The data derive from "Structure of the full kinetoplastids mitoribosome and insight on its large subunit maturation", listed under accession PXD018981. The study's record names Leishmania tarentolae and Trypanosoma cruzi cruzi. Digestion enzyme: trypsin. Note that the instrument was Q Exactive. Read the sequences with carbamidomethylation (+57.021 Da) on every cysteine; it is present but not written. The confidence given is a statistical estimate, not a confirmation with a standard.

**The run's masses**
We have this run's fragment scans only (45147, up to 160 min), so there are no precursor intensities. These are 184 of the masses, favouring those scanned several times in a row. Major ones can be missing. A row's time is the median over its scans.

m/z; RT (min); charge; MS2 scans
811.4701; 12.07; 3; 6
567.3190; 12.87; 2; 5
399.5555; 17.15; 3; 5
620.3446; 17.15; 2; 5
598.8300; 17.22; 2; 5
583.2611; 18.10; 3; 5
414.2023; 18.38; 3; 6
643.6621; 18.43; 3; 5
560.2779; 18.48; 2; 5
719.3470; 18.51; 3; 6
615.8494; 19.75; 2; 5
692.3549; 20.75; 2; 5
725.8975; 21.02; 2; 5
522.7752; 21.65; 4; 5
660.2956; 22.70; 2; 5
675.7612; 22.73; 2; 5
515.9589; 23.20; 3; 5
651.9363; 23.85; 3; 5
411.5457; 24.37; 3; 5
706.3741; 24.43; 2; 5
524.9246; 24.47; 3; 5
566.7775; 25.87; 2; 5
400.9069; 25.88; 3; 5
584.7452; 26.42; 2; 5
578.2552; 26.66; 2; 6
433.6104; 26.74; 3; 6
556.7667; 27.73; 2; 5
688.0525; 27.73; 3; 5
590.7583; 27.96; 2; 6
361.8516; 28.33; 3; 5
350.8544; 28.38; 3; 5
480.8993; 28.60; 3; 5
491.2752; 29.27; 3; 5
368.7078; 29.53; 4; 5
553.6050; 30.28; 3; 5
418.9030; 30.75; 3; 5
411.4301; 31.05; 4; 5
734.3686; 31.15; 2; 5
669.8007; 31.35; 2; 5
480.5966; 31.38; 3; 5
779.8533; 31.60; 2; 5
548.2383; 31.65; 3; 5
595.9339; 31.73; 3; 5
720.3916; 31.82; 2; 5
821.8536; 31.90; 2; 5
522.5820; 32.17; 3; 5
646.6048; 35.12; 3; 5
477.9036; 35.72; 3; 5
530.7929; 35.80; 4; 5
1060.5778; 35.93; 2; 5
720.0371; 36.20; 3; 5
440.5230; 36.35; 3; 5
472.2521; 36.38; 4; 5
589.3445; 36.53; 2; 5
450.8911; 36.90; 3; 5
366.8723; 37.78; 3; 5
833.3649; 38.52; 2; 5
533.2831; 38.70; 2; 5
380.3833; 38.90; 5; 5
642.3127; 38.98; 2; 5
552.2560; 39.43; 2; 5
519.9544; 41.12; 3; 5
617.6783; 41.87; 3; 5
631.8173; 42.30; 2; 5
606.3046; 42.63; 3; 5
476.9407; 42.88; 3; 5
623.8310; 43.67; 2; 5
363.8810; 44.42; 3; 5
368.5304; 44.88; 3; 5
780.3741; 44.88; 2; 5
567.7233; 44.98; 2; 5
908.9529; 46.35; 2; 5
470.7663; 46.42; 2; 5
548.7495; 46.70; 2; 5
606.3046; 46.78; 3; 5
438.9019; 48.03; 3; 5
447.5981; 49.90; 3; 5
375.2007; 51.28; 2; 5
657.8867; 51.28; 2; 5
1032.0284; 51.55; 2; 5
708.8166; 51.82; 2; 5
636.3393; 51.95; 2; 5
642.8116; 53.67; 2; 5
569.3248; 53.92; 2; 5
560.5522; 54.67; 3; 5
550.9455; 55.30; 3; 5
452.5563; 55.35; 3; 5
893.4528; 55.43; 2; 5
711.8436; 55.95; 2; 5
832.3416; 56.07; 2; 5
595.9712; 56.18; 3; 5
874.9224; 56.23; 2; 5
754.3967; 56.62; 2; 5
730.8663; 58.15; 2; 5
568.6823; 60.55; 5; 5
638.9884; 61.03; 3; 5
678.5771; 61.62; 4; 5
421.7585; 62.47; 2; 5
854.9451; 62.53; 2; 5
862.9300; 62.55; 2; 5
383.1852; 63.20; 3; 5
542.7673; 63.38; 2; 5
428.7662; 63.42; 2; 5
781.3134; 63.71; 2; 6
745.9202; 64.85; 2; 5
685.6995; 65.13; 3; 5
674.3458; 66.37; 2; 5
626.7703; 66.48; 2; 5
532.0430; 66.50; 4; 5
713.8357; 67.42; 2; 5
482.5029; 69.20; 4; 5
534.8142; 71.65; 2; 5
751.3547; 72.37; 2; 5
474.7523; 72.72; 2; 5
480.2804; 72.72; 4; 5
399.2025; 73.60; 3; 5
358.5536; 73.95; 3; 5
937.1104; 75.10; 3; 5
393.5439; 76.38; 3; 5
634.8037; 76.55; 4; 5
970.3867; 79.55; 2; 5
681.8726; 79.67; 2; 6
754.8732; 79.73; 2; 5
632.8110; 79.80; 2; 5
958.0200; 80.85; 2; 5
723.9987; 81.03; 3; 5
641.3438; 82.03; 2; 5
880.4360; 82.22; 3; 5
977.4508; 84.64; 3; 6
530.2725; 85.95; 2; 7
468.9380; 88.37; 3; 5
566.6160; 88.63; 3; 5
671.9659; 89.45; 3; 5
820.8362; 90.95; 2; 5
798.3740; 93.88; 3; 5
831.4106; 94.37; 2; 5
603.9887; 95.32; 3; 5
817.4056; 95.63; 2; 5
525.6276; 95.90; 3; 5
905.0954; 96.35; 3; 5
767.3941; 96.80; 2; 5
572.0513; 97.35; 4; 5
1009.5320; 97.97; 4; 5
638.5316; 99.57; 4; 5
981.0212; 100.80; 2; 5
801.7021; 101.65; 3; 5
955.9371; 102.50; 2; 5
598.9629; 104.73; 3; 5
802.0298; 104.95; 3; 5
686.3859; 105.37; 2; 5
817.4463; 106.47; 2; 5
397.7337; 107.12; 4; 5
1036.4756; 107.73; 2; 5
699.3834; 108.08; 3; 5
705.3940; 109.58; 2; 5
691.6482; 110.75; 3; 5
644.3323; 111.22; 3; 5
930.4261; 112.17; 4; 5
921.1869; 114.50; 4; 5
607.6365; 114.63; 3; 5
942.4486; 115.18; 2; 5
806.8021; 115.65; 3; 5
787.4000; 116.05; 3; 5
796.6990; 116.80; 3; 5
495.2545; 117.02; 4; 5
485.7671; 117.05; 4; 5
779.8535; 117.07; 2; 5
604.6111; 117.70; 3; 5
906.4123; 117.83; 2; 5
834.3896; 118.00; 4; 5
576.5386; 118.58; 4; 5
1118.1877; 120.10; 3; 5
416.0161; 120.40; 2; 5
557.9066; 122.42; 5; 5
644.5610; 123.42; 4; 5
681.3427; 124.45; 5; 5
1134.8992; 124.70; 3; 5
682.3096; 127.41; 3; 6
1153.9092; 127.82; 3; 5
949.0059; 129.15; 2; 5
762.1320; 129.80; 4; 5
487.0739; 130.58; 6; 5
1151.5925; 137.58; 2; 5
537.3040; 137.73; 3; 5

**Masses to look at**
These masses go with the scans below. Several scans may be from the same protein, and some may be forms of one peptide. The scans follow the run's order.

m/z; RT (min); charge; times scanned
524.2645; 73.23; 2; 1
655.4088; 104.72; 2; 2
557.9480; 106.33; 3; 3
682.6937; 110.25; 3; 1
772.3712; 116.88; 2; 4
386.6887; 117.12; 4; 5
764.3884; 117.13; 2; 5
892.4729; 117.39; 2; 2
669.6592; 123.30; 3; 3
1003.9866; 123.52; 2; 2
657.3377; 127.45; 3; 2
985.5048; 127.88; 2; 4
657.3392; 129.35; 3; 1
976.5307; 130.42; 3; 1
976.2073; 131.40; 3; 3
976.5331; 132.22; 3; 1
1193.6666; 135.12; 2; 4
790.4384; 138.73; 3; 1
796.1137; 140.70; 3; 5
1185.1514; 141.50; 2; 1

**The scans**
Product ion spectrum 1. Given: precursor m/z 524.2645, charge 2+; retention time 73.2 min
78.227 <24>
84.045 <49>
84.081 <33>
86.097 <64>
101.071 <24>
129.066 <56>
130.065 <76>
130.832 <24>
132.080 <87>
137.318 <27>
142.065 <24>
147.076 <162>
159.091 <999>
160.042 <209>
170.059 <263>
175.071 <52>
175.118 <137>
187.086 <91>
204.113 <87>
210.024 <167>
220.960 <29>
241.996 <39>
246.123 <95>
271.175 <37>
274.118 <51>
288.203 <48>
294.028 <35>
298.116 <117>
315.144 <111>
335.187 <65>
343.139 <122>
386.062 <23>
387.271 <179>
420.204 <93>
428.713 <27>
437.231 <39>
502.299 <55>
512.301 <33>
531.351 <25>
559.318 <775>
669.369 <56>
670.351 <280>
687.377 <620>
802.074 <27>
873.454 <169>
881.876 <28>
Ions assigned: 84.045 imm. Q-NH3; 86.097 imm. L/I; 101.071 imm. Q; 147.076 a2; 159.091 imm. W; 175.071 b2; 175.118 y1; 246.123 int(SW-CO); 271.175 y2-NH3; 274.118 int(SW); 288.203 y2; 315.144 int(WQ); 335.187 y6-H2O++; 343.139 b3-H2O; 387.271 y3; 428.713 y7-NH3++; 437.231 y7++; 502.299 y4; 559.318 y5; 669.369 y6-H2O; 670.351 y6-NH3; 687.377 y6; 873.454 y7
Sequence: SSWQGDVIR - 0.99
Source protein: dihydrolipoyllysine-residue acetyltransferase (ECC02_005820, A0A7J6Y4U5, Trypanosoma cruzi)

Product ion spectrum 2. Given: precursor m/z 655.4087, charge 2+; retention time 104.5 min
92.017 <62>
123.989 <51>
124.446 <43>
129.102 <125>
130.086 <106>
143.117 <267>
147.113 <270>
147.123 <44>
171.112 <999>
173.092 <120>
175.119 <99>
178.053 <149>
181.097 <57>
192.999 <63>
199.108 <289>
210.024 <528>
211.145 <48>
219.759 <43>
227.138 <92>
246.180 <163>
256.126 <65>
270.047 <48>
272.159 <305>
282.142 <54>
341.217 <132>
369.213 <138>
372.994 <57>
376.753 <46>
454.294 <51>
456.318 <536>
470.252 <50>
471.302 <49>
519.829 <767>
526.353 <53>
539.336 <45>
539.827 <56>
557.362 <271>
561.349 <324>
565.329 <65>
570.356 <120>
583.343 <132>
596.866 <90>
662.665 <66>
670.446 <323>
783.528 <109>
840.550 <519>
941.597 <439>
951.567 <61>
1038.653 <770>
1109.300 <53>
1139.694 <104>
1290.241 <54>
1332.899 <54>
Ions assigned: 129.102 y1-H2O; 130.086 y1-NH3; 143.117 a2; 147.113 y1; 171.112 b2; 173.092 int(AT); 181.097 int(TP-H2O); 199.108 int(TP); 211.145 int(PI); 246.180 y2; 256.126 int(PTG); 272.159 b3; 341.217 a4; 369.213 b4; 456.318 y4; 470.252 b5; 471.302 y9++; 519.829 y10++; 557.362 y5; 561.349 y11-H2O++; 570.356 y11++; 583.343 int(PTGLIT); 596.866 y12-H2O++; 670.446 y6; 783.528 y7; 840.550 y8; 941.597 y9; 1038.653 y10; 1139.694 y11
Sequence: VATPTGLITPIVK - 0.99
Source protein: dihydrolipoyllysine-residue acetyltransferase (ECC02_005820, A0A7J6Y4U5, Trypanosoma cruzi)

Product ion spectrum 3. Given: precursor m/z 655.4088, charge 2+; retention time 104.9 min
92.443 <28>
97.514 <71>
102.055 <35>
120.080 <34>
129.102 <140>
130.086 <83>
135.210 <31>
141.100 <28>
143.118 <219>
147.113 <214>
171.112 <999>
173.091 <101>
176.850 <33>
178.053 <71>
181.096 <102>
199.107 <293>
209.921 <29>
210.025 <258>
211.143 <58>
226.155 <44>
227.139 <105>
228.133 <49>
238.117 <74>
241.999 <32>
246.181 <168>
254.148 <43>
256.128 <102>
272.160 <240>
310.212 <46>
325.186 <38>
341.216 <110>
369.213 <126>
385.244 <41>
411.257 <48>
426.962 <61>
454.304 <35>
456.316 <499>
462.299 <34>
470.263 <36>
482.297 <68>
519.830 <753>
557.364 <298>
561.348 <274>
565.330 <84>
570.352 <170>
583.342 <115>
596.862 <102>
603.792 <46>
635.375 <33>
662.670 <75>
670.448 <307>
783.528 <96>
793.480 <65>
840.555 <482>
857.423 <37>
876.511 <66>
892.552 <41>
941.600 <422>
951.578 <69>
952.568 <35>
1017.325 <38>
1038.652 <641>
Same precursor as scan 2 and at about the same time. The peaks in common include scan 2's y5, y6, y7, y8, y9, y10, y10++ and y11++.
Ions assigned: 129.102 y1-H2O; 130.086 y1-NH3; 143.118 a2; 147.113 y1; 171.112 b2; 173.091 int(AT); 181.096 int(TP-H2O); 199.107 int(TP); 211.143 int(PI); 238.117 int(PTG-H2O); 246.181 y2; 254.148 b3-H2O; 256.128 int(PTG); 272.160 b3; 310.212 int(PIV); 341.216 a4; 369.213 b4; 385.244 int(TGLI); 411.257 int(TPIV); 456.316 y4; 462.299 y9-H2O++; 470.263 b5; 482.297 int(PTGLI); 519.830 y10++; 557.364 y5; 561.348 y11-H2O++; 570.352 y11++; 583.342 int(PTGLIT); 596.862 y12-H2O++; 670.448 y6; 783.528 y7; 840.555 y8; 941.600 y9; 1038.652 y10
Sequence: VATPTGLITPIVK - 0.99
Source protein: dihydrolipoyllysine-residue acetyltransferase (ECC02_005820, A0A7J6Y4U5, Trypanosoma cruzi)

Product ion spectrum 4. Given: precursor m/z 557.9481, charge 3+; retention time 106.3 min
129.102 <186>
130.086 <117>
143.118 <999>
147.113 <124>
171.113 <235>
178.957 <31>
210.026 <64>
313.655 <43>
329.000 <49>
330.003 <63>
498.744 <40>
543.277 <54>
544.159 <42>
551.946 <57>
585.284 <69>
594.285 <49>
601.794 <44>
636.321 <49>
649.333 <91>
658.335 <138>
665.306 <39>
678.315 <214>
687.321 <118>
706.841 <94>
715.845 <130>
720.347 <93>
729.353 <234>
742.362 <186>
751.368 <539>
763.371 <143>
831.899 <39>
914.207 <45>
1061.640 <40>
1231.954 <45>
Ions assigned: 129.102 y1-H2O; 130.086 y1-NH3; 143.118 a2; 147.113 y1; 171.113 b2; 498.744 y8-H2O++; 551.946 precursor-H2O+++; 601.794 y10++; 649.333 y11-H2O++; 658.335 b7; 706.841 y12-H2O++; 715.845 y12++; 742.362 y13-H2O++; 751.368 y13++; 763.371 b14++
Sequence: GLADISTEMKELAKK and a calcium ion in place of two protons (+37.947 Da), position not fixed by the fragments - 0.40 / another sequence or form - 0.60
Source protein: dihydrolipoyllysine-residue acetyltransferase (ECC02_005820, A0A7J6Y4U5, Trypanosoma cruzi), if the peptide is right

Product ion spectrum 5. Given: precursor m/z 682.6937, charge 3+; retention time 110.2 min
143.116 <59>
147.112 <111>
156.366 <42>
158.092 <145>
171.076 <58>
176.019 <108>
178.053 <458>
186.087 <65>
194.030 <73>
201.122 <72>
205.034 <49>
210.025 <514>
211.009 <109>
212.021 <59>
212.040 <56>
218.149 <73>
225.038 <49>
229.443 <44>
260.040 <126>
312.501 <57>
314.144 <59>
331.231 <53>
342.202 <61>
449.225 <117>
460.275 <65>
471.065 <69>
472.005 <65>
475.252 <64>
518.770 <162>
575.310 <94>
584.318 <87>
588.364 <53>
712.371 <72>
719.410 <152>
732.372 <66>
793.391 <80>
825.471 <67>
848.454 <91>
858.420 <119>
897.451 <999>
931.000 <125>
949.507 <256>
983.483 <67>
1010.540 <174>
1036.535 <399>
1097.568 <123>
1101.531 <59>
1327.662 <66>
Ions assigned: 147.112 y1; 158.092 a2; 186.087 b2; 201.122 y2-NH3; 218.149 y2; 314.144 b3; 331.231 y3; 449.225 b9++; 460.275 y4; 475.252 y8++; 518.770 y9++; 575.310 y10++; 588.364 y5; 719.410 y6; 848.454 y7; 858.420 b16++; 897.451 b9; 931.000 y17++; 949.507 y8; 1010.540 b10; 1036.535 y9; 1097.568 b11; 1327.662 b13
Sequence: NAQARGLADISTEMKELAK - 0.99
Source protein: dihydrolipoyllysine-residue acetyltransferase (ECC02_005820, A0A7J6Y4U5, Trypanosoma cruzi)

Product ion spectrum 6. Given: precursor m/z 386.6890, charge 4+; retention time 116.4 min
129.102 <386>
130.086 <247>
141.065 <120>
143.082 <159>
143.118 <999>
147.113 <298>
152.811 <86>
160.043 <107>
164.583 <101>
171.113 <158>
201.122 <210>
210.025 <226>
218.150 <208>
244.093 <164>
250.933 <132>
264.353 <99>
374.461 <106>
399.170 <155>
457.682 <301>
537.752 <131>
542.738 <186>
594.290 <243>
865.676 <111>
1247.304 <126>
Ions assigned: 129.102 y1-H2O; 130.086 y1-NH3; 143.118 a2; 147.113 y1; 171.113 b2; 201.122 y2-NH3; 218.150 y2; 537.752 y9++; 542.738 b10++; 594.290 y10++
Sequence: GLADISTEMKELAK with a calcium ion in place of two protons (+37.947 Da) (unlocalised) - 0.40 / another sequence or form - 0.60
Source protein: dihydrolipoyllysine-residue acetyltransferase (ECC02_005820, A0A7J6Y4U5, Trypanosoma cruzi), if the peptide is right

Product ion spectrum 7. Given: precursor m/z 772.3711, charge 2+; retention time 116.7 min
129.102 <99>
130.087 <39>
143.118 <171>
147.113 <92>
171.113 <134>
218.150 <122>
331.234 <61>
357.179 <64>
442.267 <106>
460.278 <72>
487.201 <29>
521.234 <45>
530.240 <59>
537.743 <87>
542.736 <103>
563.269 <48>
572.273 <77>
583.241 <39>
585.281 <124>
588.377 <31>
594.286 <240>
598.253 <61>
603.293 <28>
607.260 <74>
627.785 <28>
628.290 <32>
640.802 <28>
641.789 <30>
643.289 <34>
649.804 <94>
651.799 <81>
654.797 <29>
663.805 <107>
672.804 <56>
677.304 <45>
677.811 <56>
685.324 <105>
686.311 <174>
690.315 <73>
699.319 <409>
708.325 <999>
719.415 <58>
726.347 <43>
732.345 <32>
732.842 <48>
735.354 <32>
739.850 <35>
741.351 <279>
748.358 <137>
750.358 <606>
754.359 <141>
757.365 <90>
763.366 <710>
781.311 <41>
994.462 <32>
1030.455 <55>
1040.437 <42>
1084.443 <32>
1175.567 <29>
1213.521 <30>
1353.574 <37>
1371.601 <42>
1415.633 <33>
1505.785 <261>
Against scan 5, the neutral mass is about 502.33 Da lighter. Shared peaks include scan 5's y1, y2, y3, y4, y5 and y6. Shifted by that mass, divided by the ion's charge: that scan's b16++ to 607.260 (b11++ here).
Ions assigned: 129.102 y1-H2O; 130.087 y1-NH3; 143.118 a2; 147.113 y1; 171.113 b2; 218.150 y2; 331.234 y3; 357.179 b4; 442.267 y4-H2O; 460.278 y4; 537.743 y9++; 542.736 b10++; 585.281 y10-H2O++; 588.377 y5; 594.286 y10++; 598.253 b11-H2O++; 607.260 b11++; 643.289 y11-NH3++; 651.799 y11++; 654.797 b12-H2O++; 663.805 b12++; 690.315 b13-H2O++; 699.319 b13++; 719.415 y6; 735.354 y13-NH3++; 763.366 precursor-H2O++; 1213.521 b11
Sequence: GLADISTEMKELAK and a calcium ion in place of two protons (+37.947 Da), position not fixed by the fragments - 0.90
Source protein: dihydrolipoyllysine-residue acetyltransferase (ECC02_005820, A0A7J6Y4U5, Trypanosoma cruzi)

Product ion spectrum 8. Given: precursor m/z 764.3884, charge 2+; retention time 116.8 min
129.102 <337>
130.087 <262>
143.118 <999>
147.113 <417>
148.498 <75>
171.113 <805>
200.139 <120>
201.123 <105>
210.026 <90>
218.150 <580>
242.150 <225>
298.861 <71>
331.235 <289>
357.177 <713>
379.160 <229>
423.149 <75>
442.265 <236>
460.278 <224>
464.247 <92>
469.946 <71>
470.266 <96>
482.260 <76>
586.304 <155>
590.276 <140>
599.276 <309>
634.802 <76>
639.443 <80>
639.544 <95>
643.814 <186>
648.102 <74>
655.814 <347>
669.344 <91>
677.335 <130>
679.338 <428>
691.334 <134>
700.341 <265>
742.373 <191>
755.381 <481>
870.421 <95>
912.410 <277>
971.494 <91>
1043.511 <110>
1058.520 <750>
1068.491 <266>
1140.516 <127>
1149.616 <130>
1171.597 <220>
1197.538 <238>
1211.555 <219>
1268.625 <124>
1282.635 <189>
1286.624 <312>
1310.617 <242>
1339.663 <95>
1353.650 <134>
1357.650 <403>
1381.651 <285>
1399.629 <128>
Relative to scan 7, this peptide measures about 15.97 Da lighter. Recurring here: that scan's b2, b4, y1, y2, y3 and y4. Shifted by that mass, divided by the ion's charge: scan 7's b11 to 1197.538, b11++ to 599.276, b12++ to 655.814, b13++ to 691.334, y10++ to 586.304.
Ions assigned: 129.102 y1-H2O; 130.087 y1-NH3; 143.118 a2; 147.113 y1; 171.113 b2; 200.139 y2-H2O; 201.123 y2-NH3; 218.150 y2; 242.150 b3; 331.235 y3; 357.177 b4; 442.265 y4-H2O; 460.278 y4; 470.266 b5; 586.304 y10++; 590.276 b11-H2O++; 599.276 b11++; 634.802 y11-H2O++; 643.814 y11++; 655.814 b12++; 679.338 y12++; 691.334 b13++; 755.381 precursor-H2O++; 870.421 y7; 971.494 y8; 1058.520 y9; 1068.491 b10; 1171.597 y10; 1197.538 b11; 1268.625 y11-H2O; 1282.635 a12; 1286.624 y11; 1310.617 b12; 1339.663 y12-H2O; 1357.650 y12; 1381.651 b13
Sequence: GLADISTEMKELAK + a sodium ion in place of a proton (+21.982 Da) (site open) - 0.90
Source protein: dihydrolipoyllysine-residue acetyltransferase (ECC02_005820, A0A7J6Y4U5, Trypanosoma cruzi)

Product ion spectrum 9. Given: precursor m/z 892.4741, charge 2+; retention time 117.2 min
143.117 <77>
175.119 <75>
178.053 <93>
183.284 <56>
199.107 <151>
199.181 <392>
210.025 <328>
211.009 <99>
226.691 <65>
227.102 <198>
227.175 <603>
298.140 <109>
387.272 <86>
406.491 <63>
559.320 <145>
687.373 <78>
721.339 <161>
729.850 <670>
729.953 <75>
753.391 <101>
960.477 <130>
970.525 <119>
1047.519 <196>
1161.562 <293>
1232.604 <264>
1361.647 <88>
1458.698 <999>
Compared with scan 1, the neutral mass is about 736.42 Da heavier. Recurring here: that scan's y1, y3, y5 and y6.
Ions assigned: 175.119 y1; 199.107 int(PE-CO); 199.181 a2; 227.102 int(PE); 227.175 b2; 298.140 int(PEA); 387.272 y3; 559.320 y5; 687.373 y6; 721.339 y13-NH3++; 729.850 y13++; 960.477 y8; 1047.519 y9; 1161.562 y10; 1232.604 y11; 1361.647 y12; 1458.698 y13
Sequence: ILVPEANSSWQGDVIR - 0.99
Source protein: dihydrolipoyllysine-residue acetyltransferase (ECC02_005820, A0A7J6Y4U5, Trypanosoma cruzi)

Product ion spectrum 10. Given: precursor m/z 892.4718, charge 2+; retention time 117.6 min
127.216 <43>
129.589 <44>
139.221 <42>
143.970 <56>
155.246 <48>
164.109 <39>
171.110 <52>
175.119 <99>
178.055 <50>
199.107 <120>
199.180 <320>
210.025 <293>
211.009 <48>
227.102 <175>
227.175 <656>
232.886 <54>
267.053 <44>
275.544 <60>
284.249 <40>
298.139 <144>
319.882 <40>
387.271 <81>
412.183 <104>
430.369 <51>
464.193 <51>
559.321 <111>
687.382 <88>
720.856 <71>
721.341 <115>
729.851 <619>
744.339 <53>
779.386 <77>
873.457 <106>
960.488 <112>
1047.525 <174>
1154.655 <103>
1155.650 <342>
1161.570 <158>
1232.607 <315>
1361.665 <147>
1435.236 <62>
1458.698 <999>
The same precursor as scan 9 and at about the same time. Shared peaks include scan 9's y6, y8, y9, y10, y11, y12, y13 and y13++.
Ions assigned: 175.119 y1; 199.107 int(PE-CO); 199.180 a2; 227.102 int(PE); 227.175 b2; 298.139 int(PEA); 387.271 y3; 412.183 int(PEAN); 559.321 y5; 687.382 y6; 720.856 y13-H2O++; 721.341 y13-NH3++; 729.851 y13++; 779.386 y14++; 873.457 y7; 960.488 y8; 1047.525 y9; 1161.570 y10; 1232.607 y11; 1361.665 y12; 1458.698 y13
Sequence: ILVPEANSSWQGDVIR - 0.99
Source protein: dihydrolipoyllysine-residue acetyltransferase (ECC02_005820, A0A7J6Y4U5, Trypanosoma cruzi)

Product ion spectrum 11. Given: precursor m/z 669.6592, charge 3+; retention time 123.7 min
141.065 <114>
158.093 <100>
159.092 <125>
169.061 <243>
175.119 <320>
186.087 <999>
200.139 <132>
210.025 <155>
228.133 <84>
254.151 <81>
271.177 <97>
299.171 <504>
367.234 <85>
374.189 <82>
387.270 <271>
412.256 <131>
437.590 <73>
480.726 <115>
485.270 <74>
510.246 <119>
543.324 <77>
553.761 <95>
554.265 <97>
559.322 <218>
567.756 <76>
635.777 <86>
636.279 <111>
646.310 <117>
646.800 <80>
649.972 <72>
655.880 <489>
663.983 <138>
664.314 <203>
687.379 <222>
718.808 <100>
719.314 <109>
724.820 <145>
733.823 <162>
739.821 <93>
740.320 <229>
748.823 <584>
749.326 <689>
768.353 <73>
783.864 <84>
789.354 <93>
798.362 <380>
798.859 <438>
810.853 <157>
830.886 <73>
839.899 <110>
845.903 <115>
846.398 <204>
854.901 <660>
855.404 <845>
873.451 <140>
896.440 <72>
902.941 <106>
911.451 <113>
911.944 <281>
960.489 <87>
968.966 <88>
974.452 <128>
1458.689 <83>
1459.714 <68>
Relative to scan 9, the neutral mass is about 223.02 Da heavier. Recurring here: that scan's y1, y3, y5, y6 and y8.
Ions assigned: 158.093 a2; 159.092 imm. W; 169.061 b2-NH3; 175.119 y1; 186.087 b2; 200.139 int(NI-CO); 228.133 int(NI); 271.177 a3; 299.171 b3; 387.270 y3; 412.256 b4; 485.270 y4-NH3; 559.322 y5; 663.983 precursor-NH3+++; 664.314 precursor-NH3+++ M+1; 687.379 y6; 739.821 y13-H2O++; 740.320 y13-NH3++; 748.823 y13++; 749.326 y13++ M+1; 789.354 y14-H2O++; 798.362 y14++; 798.859 y14++ M+1; 845.903 y15-H2O++; 846.398 b8; 854.901 y15++; 855.404 y15++ M+1; 873.451 y7; 902.941 y16-NH3++; 911.451 y16++; 960.489 y8
Sequence: ANILVPEANSSWQGDVIR, carrying a calcium ion in place of two protons (+37.947 Da) at an undetermined site - 0.90
Source protein: dihydrolipoyllysine-residue acetyltransferase (ECC02_005820, A0A7J6Y4U5, Trypanosoma cruzi)

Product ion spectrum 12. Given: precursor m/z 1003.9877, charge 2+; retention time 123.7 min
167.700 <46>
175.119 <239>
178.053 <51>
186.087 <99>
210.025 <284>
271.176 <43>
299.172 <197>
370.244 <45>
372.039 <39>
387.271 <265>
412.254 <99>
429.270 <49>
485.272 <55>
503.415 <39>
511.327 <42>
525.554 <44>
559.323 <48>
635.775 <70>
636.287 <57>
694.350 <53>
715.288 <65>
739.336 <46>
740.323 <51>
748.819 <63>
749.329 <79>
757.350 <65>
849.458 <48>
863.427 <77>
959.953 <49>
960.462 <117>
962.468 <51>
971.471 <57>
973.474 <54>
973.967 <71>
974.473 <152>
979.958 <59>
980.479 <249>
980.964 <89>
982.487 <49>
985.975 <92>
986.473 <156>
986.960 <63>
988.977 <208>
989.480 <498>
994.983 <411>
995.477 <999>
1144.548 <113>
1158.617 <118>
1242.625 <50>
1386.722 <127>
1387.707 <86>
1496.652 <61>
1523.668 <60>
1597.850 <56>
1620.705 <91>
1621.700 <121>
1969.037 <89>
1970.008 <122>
Ions assigned: 175.119 y1; 186.087 b2; 271.176 a3; 299.172 b3; 370.244 y3-NH3; 387.271 y3; 412.254 b4; 485.272 y4-NH3; 511.327 b5; 559.323 y5; 740.323 y13-NH3++; 748.819 y13++; 959.953 y17-NH3++; 960.462 b9; 994.983 precursor-H2O++; 995.477 precursor-NH3++; 1144.548 y10-NH3; 1496.652 y13; 1620.705 b15; 1621.700 b15 M+1
Sequence: ANILVPEANSSWQGDVIR plus a potassium ion in place of a proton (+37.956 Da), site not determined - 0.40 / another sequence or form - 0.60
Source protein: dihydrolipoyllysine-residue acetyltransferase (ECC02_005820, A0A7J6Y4U5, Trypanosoma cruzi), if the peptide is right

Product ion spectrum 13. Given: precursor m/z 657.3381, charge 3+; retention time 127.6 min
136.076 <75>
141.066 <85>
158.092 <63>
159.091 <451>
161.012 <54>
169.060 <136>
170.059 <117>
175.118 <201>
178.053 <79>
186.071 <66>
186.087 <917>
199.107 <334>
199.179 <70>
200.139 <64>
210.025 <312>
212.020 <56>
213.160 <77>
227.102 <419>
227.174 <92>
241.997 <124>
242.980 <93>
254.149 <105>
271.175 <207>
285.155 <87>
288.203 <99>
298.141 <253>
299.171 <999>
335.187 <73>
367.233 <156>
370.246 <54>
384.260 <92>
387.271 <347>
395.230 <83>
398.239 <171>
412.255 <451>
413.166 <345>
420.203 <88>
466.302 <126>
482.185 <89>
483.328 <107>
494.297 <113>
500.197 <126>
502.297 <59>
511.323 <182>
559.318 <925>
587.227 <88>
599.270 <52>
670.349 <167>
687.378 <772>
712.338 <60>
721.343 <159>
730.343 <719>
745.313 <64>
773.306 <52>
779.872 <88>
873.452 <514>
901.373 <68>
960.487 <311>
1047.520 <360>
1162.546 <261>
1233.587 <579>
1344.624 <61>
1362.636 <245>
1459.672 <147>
Against scan 11, this peptide measures about 36.96 Da lighter. Shared peaks include scan 11's b3, b4, y1, y3, y5, y6, y7 and y8. Shifted by that mass, divided by the ion's charge: that scan's y13++ to 730.343, y14++ to 779.872.
Ions assigned: 158.092 a2; 159.091 imm. W; 169.060 b2-NH3; 175.118 y1; 186.087 b2; 199.107 int(PE-CO); 199.179 int(IL-CO); 213.160 int(LV); 227.102 int(PE); 227.174 int(IL); 271.175 a3; 288.203 y2; 298.141 int(PEA); 299.171 b3; 335.187 y6-H2O++; 370.246 y3-NH3; 384.260 a4; 387.271 y3; 395.230 b4-NH3; 412.255 b4; 413.166 int(PEAN(+0.98)); 483.328 a5; 494.297 b5-NH3; 500.197 int(PEAN(+0.98)S); 502.297 y4; 511.323 b5; 559.318 y5; 587.227 int(PEAN(+0.98)SS); 670.349 y6-NH3; 687.378 y6; 721.343 y13-H2O++; 730.343 y13++; 779.872 y14++; 873.452 y7; 960.487 y8; 1047.520 y9; 1162.546 y10; 1233.587 y11; 1344.624 y12-H2O; 1362.636 y12; 1459.672 y13
Sequence: ANILVPEAN(+0.98)SSWQGDVIR - 0.99
Source protein: dihydrolipoyllysine-residue acetyltransferase (ECC02_005820, A0A7J6Y4U5, Trypanosoma cruzi)

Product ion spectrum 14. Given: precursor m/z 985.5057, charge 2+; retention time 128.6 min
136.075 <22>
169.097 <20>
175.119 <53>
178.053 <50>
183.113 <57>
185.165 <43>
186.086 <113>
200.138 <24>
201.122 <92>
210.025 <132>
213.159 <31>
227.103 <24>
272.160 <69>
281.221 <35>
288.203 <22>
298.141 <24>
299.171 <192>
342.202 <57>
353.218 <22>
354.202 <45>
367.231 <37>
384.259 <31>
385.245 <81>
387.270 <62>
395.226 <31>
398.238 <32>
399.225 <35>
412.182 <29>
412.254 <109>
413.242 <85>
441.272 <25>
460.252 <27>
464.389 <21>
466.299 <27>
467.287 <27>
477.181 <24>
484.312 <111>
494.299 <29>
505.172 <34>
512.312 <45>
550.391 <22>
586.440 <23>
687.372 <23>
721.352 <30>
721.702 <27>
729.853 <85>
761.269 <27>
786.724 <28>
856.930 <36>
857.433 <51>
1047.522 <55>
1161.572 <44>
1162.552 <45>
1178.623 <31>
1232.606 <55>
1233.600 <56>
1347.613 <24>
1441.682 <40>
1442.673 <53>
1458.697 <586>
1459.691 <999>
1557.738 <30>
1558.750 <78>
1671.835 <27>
Ions assigned: no assignments
Sequence: unknown

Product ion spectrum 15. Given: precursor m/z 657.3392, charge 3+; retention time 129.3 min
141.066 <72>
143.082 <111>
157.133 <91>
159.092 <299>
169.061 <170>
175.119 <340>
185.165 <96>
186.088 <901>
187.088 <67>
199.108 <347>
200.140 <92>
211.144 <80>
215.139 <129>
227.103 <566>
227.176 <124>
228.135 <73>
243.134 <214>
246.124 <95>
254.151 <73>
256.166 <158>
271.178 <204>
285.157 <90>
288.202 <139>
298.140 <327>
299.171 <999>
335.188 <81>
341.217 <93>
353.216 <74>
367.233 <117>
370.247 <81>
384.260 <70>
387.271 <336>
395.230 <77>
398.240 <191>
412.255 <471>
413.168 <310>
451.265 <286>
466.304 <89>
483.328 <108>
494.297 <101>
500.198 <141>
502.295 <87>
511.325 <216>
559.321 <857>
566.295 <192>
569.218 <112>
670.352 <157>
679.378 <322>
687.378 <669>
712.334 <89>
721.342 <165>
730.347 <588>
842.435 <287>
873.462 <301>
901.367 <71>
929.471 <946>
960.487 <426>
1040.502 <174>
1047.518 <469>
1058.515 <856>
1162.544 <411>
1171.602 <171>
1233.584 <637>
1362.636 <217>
The same precursor as scan 13, but 2 min later. The peaks in common include that scan's y6, y7, y8, y9, y10, y11, y12 and y13++.
Ions assigned: 159.092 imm. W; 169.061 b2-NH3; 175.119 y1; 186.088 b2; 199.108 int(PE-CO); 200.140 int(NI-CO); 227.103 int(PE); 227.176 int(IL); 228.135 int(NI); 271.178 a3; 288.202 y2; 298.140 int(PEA); 299.171 b3; 335.188 y6-H2O++; 341.217 int(NIL); 370.247 y3-NH3; 384.260 a4; 387.271 y3; 395.230 b4-NH3; 412.255 b4; 413.168 int(PEAN(+0.98)); 483.328 a5; 494.297 b5-NH3; 500.198 int(PEAN(+0.98)S); 502.295 y4; 511.325 b5; 559.321 y5; 670.352 y6-NH3; 687.378 y6; 721.342 y13-H2O++; 730.347 y13++; 873.462 y7; 960.487 y8; 1047.518 y9; 1162.544 y10; 1233.584 y11; 1362.636 y12
Sequence: ANILVPEAN(+0.98)SSWQGDVIR - 0.99
Source protein: dihydrolipoyllysine-residue acetyltransferase (ECC02_005820, A0A7J6Y4U5, Trypanosoma cruzi)

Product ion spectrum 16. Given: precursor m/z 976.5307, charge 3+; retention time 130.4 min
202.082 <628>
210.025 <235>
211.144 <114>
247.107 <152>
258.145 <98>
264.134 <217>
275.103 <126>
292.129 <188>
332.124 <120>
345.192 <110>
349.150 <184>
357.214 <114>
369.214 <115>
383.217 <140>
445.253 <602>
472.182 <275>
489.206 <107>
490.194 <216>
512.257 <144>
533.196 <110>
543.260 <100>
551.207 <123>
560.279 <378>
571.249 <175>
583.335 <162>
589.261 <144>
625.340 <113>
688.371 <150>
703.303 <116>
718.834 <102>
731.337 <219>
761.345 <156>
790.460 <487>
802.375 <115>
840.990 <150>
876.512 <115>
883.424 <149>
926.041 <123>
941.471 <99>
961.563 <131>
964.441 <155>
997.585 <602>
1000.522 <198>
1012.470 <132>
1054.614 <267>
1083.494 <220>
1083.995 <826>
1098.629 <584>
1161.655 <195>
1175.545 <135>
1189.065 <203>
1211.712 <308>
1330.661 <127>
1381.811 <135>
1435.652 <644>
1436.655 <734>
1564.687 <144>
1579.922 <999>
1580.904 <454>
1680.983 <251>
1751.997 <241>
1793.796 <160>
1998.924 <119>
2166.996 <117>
Ions assigned: 211.144 int(PI); 258.145 int(SVA); 264.134 a2; 275.103 b2-NH3; 292.129 b2; 357.214 int(VSVA); 369.214 int(VATP); 445.253 y4; 489.206 b4-H2O; 490.194 b4-NH3; 543.260 y5-NH3; 560.279 y5; 589.261 b5-NH3; 688.371 y6; 703.303 b6-H2O; 790.460 y15++; 802.375 b7-H2O; 840.990 y16++; 876.512 y17++; 926.041 y18++; 961.563 y19++; 997.585 y9; 1054.614 y21++; 1098.629 y10; 1161.655 y23++; 1211.712 y11; 1330.661 b13-H2O; 1381.811 y13; 1579.922 y15; 1680.983 y16; 1751.997 y17
Sequence: QYNTVDVSVAVATPTGLITPIVKN(+0.98)AQAR - 0.98
Source protein: dihydrolipoyllysine-residue acetyltransferase (ECC02_005820, A0A7J6Y4U5, Trypanosoma cruzi)

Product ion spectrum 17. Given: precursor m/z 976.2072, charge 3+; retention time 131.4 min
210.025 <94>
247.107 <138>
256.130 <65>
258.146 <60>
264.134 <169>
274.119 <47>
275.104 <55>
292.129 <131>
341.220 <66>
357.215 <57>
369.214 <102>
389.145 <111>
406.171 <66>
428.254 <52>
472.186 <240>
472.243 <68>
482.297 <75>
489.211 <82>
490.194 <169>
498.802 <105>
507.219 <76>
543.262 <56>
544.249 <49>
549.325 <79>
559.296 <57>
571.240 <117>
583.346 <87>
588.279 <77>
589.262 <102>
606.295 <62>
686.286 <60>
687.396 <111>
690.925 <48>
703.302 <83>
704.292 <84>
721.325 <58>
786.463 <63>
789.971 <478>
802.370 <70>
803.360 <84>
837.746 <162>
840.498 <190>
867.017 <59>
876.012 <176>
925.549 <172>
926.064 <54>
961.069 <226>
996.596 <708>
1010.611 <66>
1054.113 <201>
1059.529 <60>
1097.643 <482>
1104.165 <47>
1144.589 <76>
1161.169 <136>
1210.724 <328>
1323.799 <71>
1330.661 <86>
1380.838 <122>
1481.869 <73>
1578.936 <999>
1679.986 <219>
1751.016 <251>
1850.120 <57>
Compared with scan 16, the neutral mass is about 0.97 Da lighter. Shared peaks include scan 16's b2. Moved by the same mass: scan 16's y5 to 559.296, y6 to 687.396, y9 to 996.596, y10 to 1097.643, y11 to 1210.724.
Ions assigned: 256.130 int(PTG); 258.146 int(SVA); 264.134 a2; 274.119 b2-H2O; 275.104 b2-NH3; 292.129 b2; 341.220 int(VAVA); 357.215 int(VSVA); 369.214 int(VATP); 389.145 b3-NH3; 406.171 b3; 482.297 int(PTGLI); 489.211 b4-H2O; 490.194 b4-NH3; 498.802 y9++; 507.219 b4; 549.325 y10++; 559.296 y5; 583.346 int(PTGLIT); 588.279 b5-H2O; 589.262 b5-NH3; 606.295 b5; 687.396 y6; 690.925 y13++; 703.302 b6-H2O; 704.292 b6-NH3; 721.325 b6; 786.463 y7; 789.971 y15++; 802.370 b7-H2O; 803.360 b7-NH3; 840.498 y16++; 867.017 y17-H2O++; 876.012 y17++; 925.549 y18++; 961.069 y19++; 996.596 y9; 1010.611 y20++; 1054.113 y21++; 1059.529 b10-H2O; 1097.643 y10; 1161.169 y23++; 1210.724 y11; 1323.799 y12; 1330.661 b13-H2O; 1380.838 y13; 1481.869 y14; 1578.936 y15; 1679.986 y16; 1751.016 y17; 1850.120 y18
Sequence: QYNTVDVSVAVATPTGLITPIVKNAQAR - 0.99
Source protein: dihydrolipoyllysine-residue acetyltransferase (ECC02_005820, A0A7J6Y4U5, Trypanosoma cruzi)

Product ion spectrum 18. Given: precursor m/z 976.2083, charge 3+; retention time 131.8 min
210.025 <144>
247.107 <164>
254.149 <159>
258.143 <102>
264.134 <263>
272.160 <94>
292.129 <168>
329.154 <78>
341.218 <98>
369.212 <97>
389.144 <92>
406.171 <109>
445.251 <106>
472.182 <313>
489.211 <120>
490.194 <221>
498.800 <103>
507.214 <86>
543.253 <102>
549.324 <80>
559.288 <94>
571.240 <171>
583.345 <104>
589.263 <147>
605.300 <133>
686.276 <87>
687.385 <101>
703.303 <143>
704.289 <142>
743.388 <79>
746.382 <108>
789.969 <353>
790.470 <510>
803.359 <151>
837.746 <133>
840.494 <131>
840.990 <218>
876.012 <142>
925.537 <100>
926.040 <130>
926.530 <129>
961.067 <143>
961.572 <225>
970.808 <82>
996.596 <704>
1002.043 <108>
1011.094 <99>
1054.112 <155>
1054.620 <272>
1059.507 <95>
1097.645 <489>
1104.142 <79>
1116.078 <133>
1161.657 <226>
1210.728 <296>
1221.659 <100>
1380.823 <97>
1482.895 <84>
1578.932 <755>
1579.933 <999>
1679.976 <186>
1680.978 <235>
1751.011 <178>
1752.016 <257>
The same precursor as scan 17 and at about the same time. Recurring here: scan 17's y15++, y16, y16++, y17, y17++, y18++, y19++ and y21++.
Ions assigned: 254.149 int(VAT-H2O); 258.143 int(SVA); 264.134 a2; 272.160 int(VAT); 292.129 b2; 341.218 int(VAVA); 369.212 int(VATP); 389.144 b3-NH3; 406.171 b3; 445.251 y4; 489.211 b4-H2O; 490.194 b4-NH3; 498.800 y9++; 507.214 b4; 549.324 y10++; 559.288 y5; 583.345 int(PTGLIT); 589.263 b5-NH3; 687.385 y6; 703.303 b6-H2O; 704.289 b6-NH3; 789.969 y15++; 790.470 y15++ M+1; 803.359 b7-NH3; 840.494 y16++; 840.990 y16++ M+1; 876.012 y17++; 925.537 y18++; 926.040 y18++ M+1; 961.067 y19++; 961.572 y19++ M+1; 996.596 y9; 1054.112 y21++; 1054.620 y21++ M+1; 1059.507 b10-H2O; 1097.645 y10; 1210.728 y11; 1380.823 y13; 1578.932 y15; 1579.933 y15 M+1; 1679.976 y16; 1680.978 y16 M+1; 1751.011 y17; 1752.016 y17 M+1
Sequence: QYNTVDVSVAVATPTGLITPIVKNAQAR - 0.99
Source protein: dihydrolipoyllysine-residue acetyltransferase (ECC02_005820, A0A7J6Y4U5, Trypanosoma cruzi)

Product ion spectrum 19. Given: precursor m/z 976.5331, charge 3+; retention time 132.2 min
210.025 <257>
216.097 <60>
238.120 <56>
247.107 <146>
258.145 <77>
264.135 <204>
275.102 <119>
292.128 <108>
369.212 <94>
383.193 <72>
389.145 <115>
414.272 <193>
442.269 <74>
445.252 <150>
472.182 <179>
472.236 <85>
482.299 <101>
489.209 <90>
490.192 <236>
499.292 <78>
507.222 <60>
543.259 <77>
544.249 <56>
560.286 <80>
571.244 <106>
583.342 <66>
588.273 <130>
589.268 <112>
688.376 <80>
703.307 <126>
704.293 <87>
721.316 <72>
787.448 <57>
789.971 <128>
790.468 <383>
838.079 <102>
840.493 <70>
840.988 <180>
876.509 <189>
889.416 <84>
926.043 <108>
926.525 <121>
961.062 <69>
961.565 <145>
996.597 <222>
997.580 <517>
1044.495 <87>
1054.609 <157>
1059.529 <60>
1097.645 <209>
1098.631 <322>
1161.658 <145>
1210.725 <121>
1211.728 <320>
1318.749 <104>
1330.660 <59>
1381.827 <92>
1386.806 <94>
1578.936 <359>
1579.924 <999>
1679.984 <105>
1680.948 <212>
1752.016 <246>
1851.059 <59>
Same precursor as scan 16, but 2 min later. Shared peaks include that scan's y16, y16++, y17, y17++, y18++, y19++, y21++ and y23++.
Ions assigned: 216.097 int(NT); 258.145 int(SVA); 264.135 a2; 275.102 b2-NH3; 292.128 b2; 369.212 int(VATP); 389.145 b3-NH3; 445.252 y4; 482.299 int(PTGLI); 489.209 b4-H2O; 490.192 b4-NH3; 499.292 y9++; 507.222 b4; 543.259 y5-NH3; 560.286 y5; 588.273 b5-H2O; 589.268 b5-NH3; 688.376 y6; 703.307 b6-H2O; 704.293 b6-NH3; 721.316 b6; 787.448 y7; 790.468 y15++; 840.988 y16++; 876.509 y17++; 889.416 b8-H2O; 926.043 y18++; 961.565 y19++; 997.580 y9; 1054.609 y21++; 1059.529 b10-H2O; 1098.631 y10; 1161.658 y23++; 1211.728 y11; 1318.749 y26++; 1330.660 b13-H2O; 1381.827 y13; 1579.924 y15; 1680.948 y16; 1752.016 y17; 1851.059 y18
Sequence: QYNTVDVSVAVATPTGLITPIVKN(+0.98)AQAR - 0.98
Source protein: dihydrolipoyllysine-residue acetyltransferase (ECC02_005820, A0A7J6Y4U5, Trypanosoma cruzi)

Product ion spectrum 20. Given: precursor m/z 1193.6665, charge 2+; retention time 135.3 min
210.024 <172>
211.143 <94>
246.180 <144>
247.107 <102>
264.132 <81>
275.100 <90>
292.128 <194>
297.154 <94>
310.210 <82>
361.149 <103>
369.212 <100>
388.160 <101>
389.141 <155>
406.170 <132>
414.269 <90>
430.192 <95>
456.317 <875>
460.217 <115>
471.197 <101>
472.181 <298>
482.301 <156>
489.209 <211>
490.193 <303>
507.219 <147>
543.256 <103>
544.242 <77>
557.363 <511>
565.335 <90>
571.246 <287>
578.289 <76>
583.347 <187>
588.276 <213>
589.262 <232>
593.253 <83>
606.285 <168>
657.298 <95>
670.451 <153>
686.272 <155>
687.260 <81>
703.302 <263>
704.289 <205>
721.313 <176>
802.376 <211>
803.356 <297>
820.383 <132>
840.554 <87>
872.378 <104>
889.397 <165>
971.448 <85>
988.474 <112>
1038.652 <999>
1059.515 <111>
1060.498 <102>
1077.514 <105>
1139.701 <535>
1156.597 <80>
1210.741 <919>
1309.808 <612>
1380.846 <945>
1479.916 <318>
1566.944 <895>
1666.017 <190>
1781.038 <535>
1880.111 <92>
Against scan 17, the neutral mass is about 540.28 Da lighter. Recurring here: scan 17's b2, b3, b4, b5 and b6. Moved by the same mass: scan 17's y7 to 246.180 (y2 here), y9 to 456.317 (y4 here), y10 to 557.363 (y5 here), y11 to 670.451 (y6 here), y13 to 840.554 (y8 here).
Ions assigned: 211.143 int(PI); 246.180 y2; 264.132 a2; 275.100 b2-NH3; 292.128 b2; 310.210 int(PIV); 369.212 int(VATP); 388.160 b3-H2O; 389.141 b3-NH3; 406.170 b3; 430.192 int(NTVD); 456.317 y4; 489.209 b4-H2O; 490.193 b4-NH3; 507.219 b4; 557.363 y5; 578.289 a5; 583.347 int(PTGLIT); 588.276 b5-H2O; 589.262 b5-NH3; 606.285 b5; 670.451 y6; 703.302 b6-H2O; 704.289 b6-NH3; 721.313 b6; 802.376 b7-H2O; 803.356 b7-NH3; 820.383 b7; 840.554 y8; 889.397 b8-H2O; 988.474 b9-H2O; 1038.652 y10; 1059.515 b10-H2O; 1060.498 b10-NH3; 1077.514 b10; 1139.701 y11; 1210.741 y12; 1309.808 y13; 1380.846 y14; 1479.916 y15; 1566.944 y16; 1666.017 y17; 1781.038 y18; 1880.111 y19
Sequence: QYNTVDVSVAVATPTGLITPIVK - 0.99
Source protein: dihydrolipoyllysine-residue acetyltransferase (ECC02_005820, A0A7J6Y4U5, Trypanosoma cruzi)

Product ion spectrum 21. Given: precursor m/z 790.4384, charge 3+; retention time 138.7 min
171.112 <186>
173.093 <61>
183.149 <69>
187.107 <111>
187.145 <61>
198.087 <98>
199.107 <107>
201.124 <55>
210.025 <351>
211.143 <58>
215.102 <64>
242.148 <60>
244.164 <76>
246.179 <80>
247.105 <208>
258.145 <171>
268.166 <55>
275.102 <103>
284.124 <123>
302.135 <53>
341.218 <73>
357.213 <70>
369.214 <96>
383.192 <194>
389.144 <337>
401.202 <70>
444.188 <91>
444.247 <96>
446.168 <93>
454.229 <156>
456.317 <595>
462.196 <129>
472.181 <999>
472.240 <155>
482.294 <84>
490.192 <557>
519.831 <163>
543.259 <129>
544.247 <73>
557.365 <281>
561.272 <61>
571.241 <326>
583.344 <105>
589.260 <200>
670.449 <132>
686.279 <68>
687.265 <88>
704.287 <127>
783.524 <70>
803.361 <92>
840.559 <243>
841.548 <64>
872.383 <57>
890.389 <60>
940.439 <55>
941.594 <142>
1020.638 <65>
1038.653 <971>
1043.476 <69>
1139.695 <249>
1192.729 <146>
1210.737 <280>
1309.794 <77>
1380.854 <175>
Compared with scan 20, this peptide measures about 17.03 Da lighter. Shared peaks include scan 20's y4, y5, y6, y8, y10, y11, y12 and y14. Shifted by that mass: that scan's b2 to 275.102, b3 to 389.144, b4 to 490.192, b5 to 589.260, b6 to 704.287.
Ions assigned: 171.112 int(VA); 173.093 int(AT); 183.149 int(PI-CO); 187.107 int(VS); 199.107 int(TP); 201.124 int(TV); 211.143 int(PI); 215.102 int(VD); 242.148 int(AVA); 246.179 y2; 247.105 a2; 258.145 int(SVA); 275.102 b2; 284.124 int(DVS-H2O); 302.135 int(DVS); 341.218 int(VAVA); 357.213 int(VSVA); 369.214 int(VATP); 389.144 b3; 401.202 int(VDVS); 456.317 y4; 462.196 a4; 472.181 b4-H2O; 482.294 int(PTGLI); 490.192 b4; 519.831 y10++; 557.365 y5; 583.344 int(PTGLIT); 589.260 b5; 670.449 y6; 686.279 b6-H2O; 687.265 b6-NH3; 704.287 b6; 803.361 b7; 840.559 y8; 872.383 b8-H2O; 890.389 b8; 941.594 y9; 1020.638 y10-H2O; 1038.653 y10; 1139.695 y11; 1192.729 y12-H2O; 1210.737 y12; 1380.854 y14
Sequence: (-17.03)-QYNTVDVSVAVATPTGLITPIVK - 0.99
Source protein: dihydrolipoyllysine-residue acetyltransferase (ECC02_005820, A0A7J6Y4U5, Trypanosoma cruzi)

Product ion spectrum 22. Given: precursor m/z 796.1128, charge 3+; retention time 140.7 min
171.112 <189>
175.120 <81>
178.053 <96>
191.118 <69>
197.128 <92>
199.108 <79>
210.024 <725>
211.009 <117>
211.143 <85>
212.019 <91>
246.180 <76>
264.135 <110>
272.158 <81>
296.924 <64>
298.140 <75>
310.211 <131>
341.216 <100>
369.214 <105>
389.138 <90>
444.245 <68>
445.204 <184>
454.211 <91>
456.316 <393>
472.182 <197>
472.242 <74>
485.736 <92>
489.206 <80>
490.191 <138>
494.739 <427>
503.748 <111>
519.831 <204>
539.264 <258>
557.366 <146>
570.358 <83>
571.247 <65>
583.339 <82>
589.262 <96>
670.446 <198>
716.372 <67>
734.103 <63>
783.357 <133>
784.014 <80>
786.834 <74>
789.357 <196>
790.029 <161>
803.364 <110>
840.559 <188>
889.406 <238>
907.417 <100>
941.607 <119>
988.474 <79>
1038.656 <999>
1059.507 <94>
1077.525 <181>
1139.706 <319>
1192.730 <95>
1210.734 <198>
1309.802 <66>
The same neutral mass as scan 20, in a different charge state, but 5 min later. Shared peaks include scan 20's y4, y5, y6, y8, y10, y11, y12 and y13.
Ions assigned: 171.112 int(VA); 199.108 int(TP); 211.143 int(PI); 246.180 y2; 264.135 a2; 272.158 int(VAT); 310.211 int(PIV); 341.216 int(VAVA); 369.214 int(VATP); 456.316 y4; 489.206 b4-H2O; 490.191 b4-NH3; 519.831 y10++; 557.366 y5; 570.358 y11++; 589.262 b5-NH3; 670.446 y6; 803.364 b7-NH3; 840.559 y8; 889.406 b8-H2O; 907.417 b8; 941.607 y9; 988.474 b9-H2O; 1038.656 y10; 1059.507 b10-H2O; 1077.525 b10; 1139.706 y11; 1192.730 y12-H2O; 1210.734 y12; 1309.802 y13
Sequence: QYNTVDVSVAVATPTGLITPIVK - 0.99
Source protein: dihydrolipoyllysine-residue acetyltransferase (ECC02_005820, A0A7J6Y4U5, Trypanosoma cruzi)

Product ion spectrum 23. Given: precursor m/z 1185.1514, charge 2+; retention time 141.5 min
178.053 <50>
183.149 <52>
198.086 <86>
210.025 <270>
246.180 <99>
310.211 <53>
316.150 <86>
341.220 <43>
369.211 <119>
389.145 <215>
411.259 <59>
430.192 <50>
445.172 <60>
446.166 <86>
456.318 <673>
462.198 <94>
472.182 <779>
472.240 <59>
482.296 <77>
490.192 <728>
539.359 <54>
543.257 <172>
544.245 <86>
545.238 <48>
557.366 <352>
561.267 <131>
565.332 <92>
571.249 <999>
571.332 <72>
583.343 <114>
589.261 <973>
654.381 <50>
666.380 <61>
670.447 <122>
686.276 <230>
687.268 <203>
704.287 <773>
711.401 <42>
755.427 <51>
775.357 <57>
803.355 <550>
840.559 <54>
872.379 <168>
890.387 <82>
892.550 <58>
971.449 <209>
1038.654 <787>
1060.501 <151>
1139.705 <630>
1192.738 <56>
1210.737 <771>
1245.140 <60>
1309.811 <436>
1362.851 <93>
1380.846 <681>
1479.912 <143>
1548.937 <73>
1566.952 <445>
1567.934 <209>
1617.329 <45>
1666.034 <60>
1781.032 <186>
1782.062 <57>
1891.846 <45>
Same neutral mass as scan 21, at another charge, but 3 min later. Recurring here: scan 21's y4, y5, y6, y8, y10, y11, y12 and y14.
Ions assigned: 246.180 y2; 310.211 int(PIV); 316.150 int(TVD); 341.220 int(VAVA); 369.211 int(VATP); 389.145 b3; 411.259 int(TPIV); 430.192 int(NTVD); 456.318 y4; 462.198 a4; 472.182 b4-H2O; 482.296 int(PTGLI); 490.192 b4; 539.359 y5-H2O; 557.366 y5; 561.267 a5; 571.249 b5-H2O; 583.343 int(PTGLIT); 589.261 b5; 670.447 y6; 686.276 b6-H2O; 687.268 b6-NH3; 704.287 b6; 775.357 a7; 803.355 b7; 840.559 y8; 872.379 b8-H2O; 890.387 b8; 971.449 b9-H2O; 1038.654 y10; 1060.501 b10; 1139.705 y11; 1192.738 y12-H2O; 1210.737 y12; 1309.811 y13; 1380.846 y14; 1479.912 y15; 1548.937 y16-H2O; 1566.952 y16; 1781.032 y18
Sequence: (-17.03)-QYNTVDVSVAVATPTGLITPIVK - 0.99
Source protein: dihydrolipoyllysine-residue acetyltransferase (ECC02_005820, A0A7J6Y4U5, Trypanosoma cruzi)

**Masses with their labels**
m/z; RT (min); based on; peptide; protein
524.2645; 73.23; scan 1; SSWQGDVIR; dihydrolipoyllysine-residue acetyltransferase (A0A7J6Y4U5)
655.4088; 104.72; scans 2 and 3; VATPTGLITPIVK; dihydrolipoyllysine-residue acetyltransferase (A0A7J6Y4U5)
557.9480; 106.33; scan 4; GLADISTEMKELAKK and a calcium ion in place of two protons (+37.947 Da), position not fixed by the fragments (only a guess); dihydrolipoyllysine-residue acetyltransferase (A0A7J6Y4U5), if the peptide is right
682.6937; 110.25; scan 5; NAQARGLADISTEMKELAK; dihydrolipoyllysine-residue acetyltransferase (A0A7J6Y4U5)
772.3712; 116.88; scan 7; GLADISTEMKELAK, carrying a calcium ion in place of two protons (+37.947 Da) at an undetermined site; dihydrolipoyllysine-residue acetyltransferase (A0A7J6Y4U5)
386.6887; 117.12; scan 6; GLADISTEMKELAK + a calcium ion in place of two protons (+37.947 Da) (site open) (only a guess); dihydrolipoyllysine-residue acetyltransferase (A0A7J6Y4U5), if the peptide is right
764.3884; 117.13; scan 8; GLADISTEMKELAK with a sodium ion in place of a proton (+21.982 Da) (unlocalised); dihydrolipoyllysine-residue acetyltransferase (A0A7J6Y4U5)
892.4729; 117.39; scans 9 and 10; ILVPEANSSWQGDVIR; dihydrolipoyllysine-residue acetyltransferase (A0A7J6Y4U5)
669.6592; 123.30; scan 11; ANILVPEANSSWQGDVIR with a calcium ion in place of two protons (+37.947 Da) (unlocalised); dihydrolipoyllysine-residue acetyltransferase (A0A7J6Y4U5)
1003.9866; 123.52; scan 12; ANILVPEANSSWQGDVIR and a potassium ion in place of a proton (+37.956 Da), position not fixed by the fragments (only a guess); dihydrolipoyllysine-residue acetyltransferase (A0A7J6Y4U5), if the peptide is right
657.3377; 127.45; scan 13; ANILVPEAN(+0.98)SSWQGDVIR; dihydrolipoyllysine-residue acetyltransferase (A0A7J6Y4U5)
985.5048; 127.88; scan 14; unknown; -
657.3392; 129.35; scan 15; ANILVPEAN(+0.98)SSWQGDVIR; dihydrolipoyllysine-residue acetyltransferase (A0A7J6Y4U5)
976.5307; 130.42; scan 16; QYNTVDVSVAVATPTGLITPIVKN(+0.98)AQAR; dihydrolipoyllysine-residue acetyltransferase (A0A7J6Y4U5)
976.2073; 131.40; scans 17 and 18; QYNTVDVSVAVATPTGLITPIVKNAQAR; dihydrolipoyllysine-residue acetyltransferase (A0A7J6Y4U5)
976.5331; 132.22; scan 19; QYNTVDVSVAVATPTGLITPIVKN(+0.98)AQAR; dihydrolipoyllysine-residue acetyltransferase (A0A7J6Y4U5)
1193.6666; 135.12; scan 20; QYNTVDVSVAVATPTGLITPIVK; dihydrolipoyllysine-residue acetyltransferase (A0A7J6Y4U5)
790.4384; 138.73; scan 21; (-17.03)-QYNTVDVSVAVATPTGLITPIVK; dihydrolipoyllysine-residue acetyltransferase (A0A7J6Y4U5)
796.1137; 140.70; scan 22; QYNTVDVSVAVATPTGLITPIVK; dihydrolipoyllysine-residue acetyltransferase (A0A7J6Y4U5)
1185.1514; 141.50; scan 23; (-17.03)-QYNTVDVSVAVATPTGLITPIVK; dihydrolipoyllysine-residue acetyltransferase (A0A7J6Y4U5)

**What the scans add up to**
- Scans 1, 2, 3, 5, 7, 8, 9, 10, 11, 13, 15, 16, 17, 18, 19, 20, 21, 22 and 23: 8 peptides of dihydrolipoyllysine-residue acetyltransferase (ECC02_005820, A0A7J6Y4U5, Trypanosoma cruzi). These scans cover residues 305-364 of its 471 residues. Scans 4, 6 and 12 may belong here too.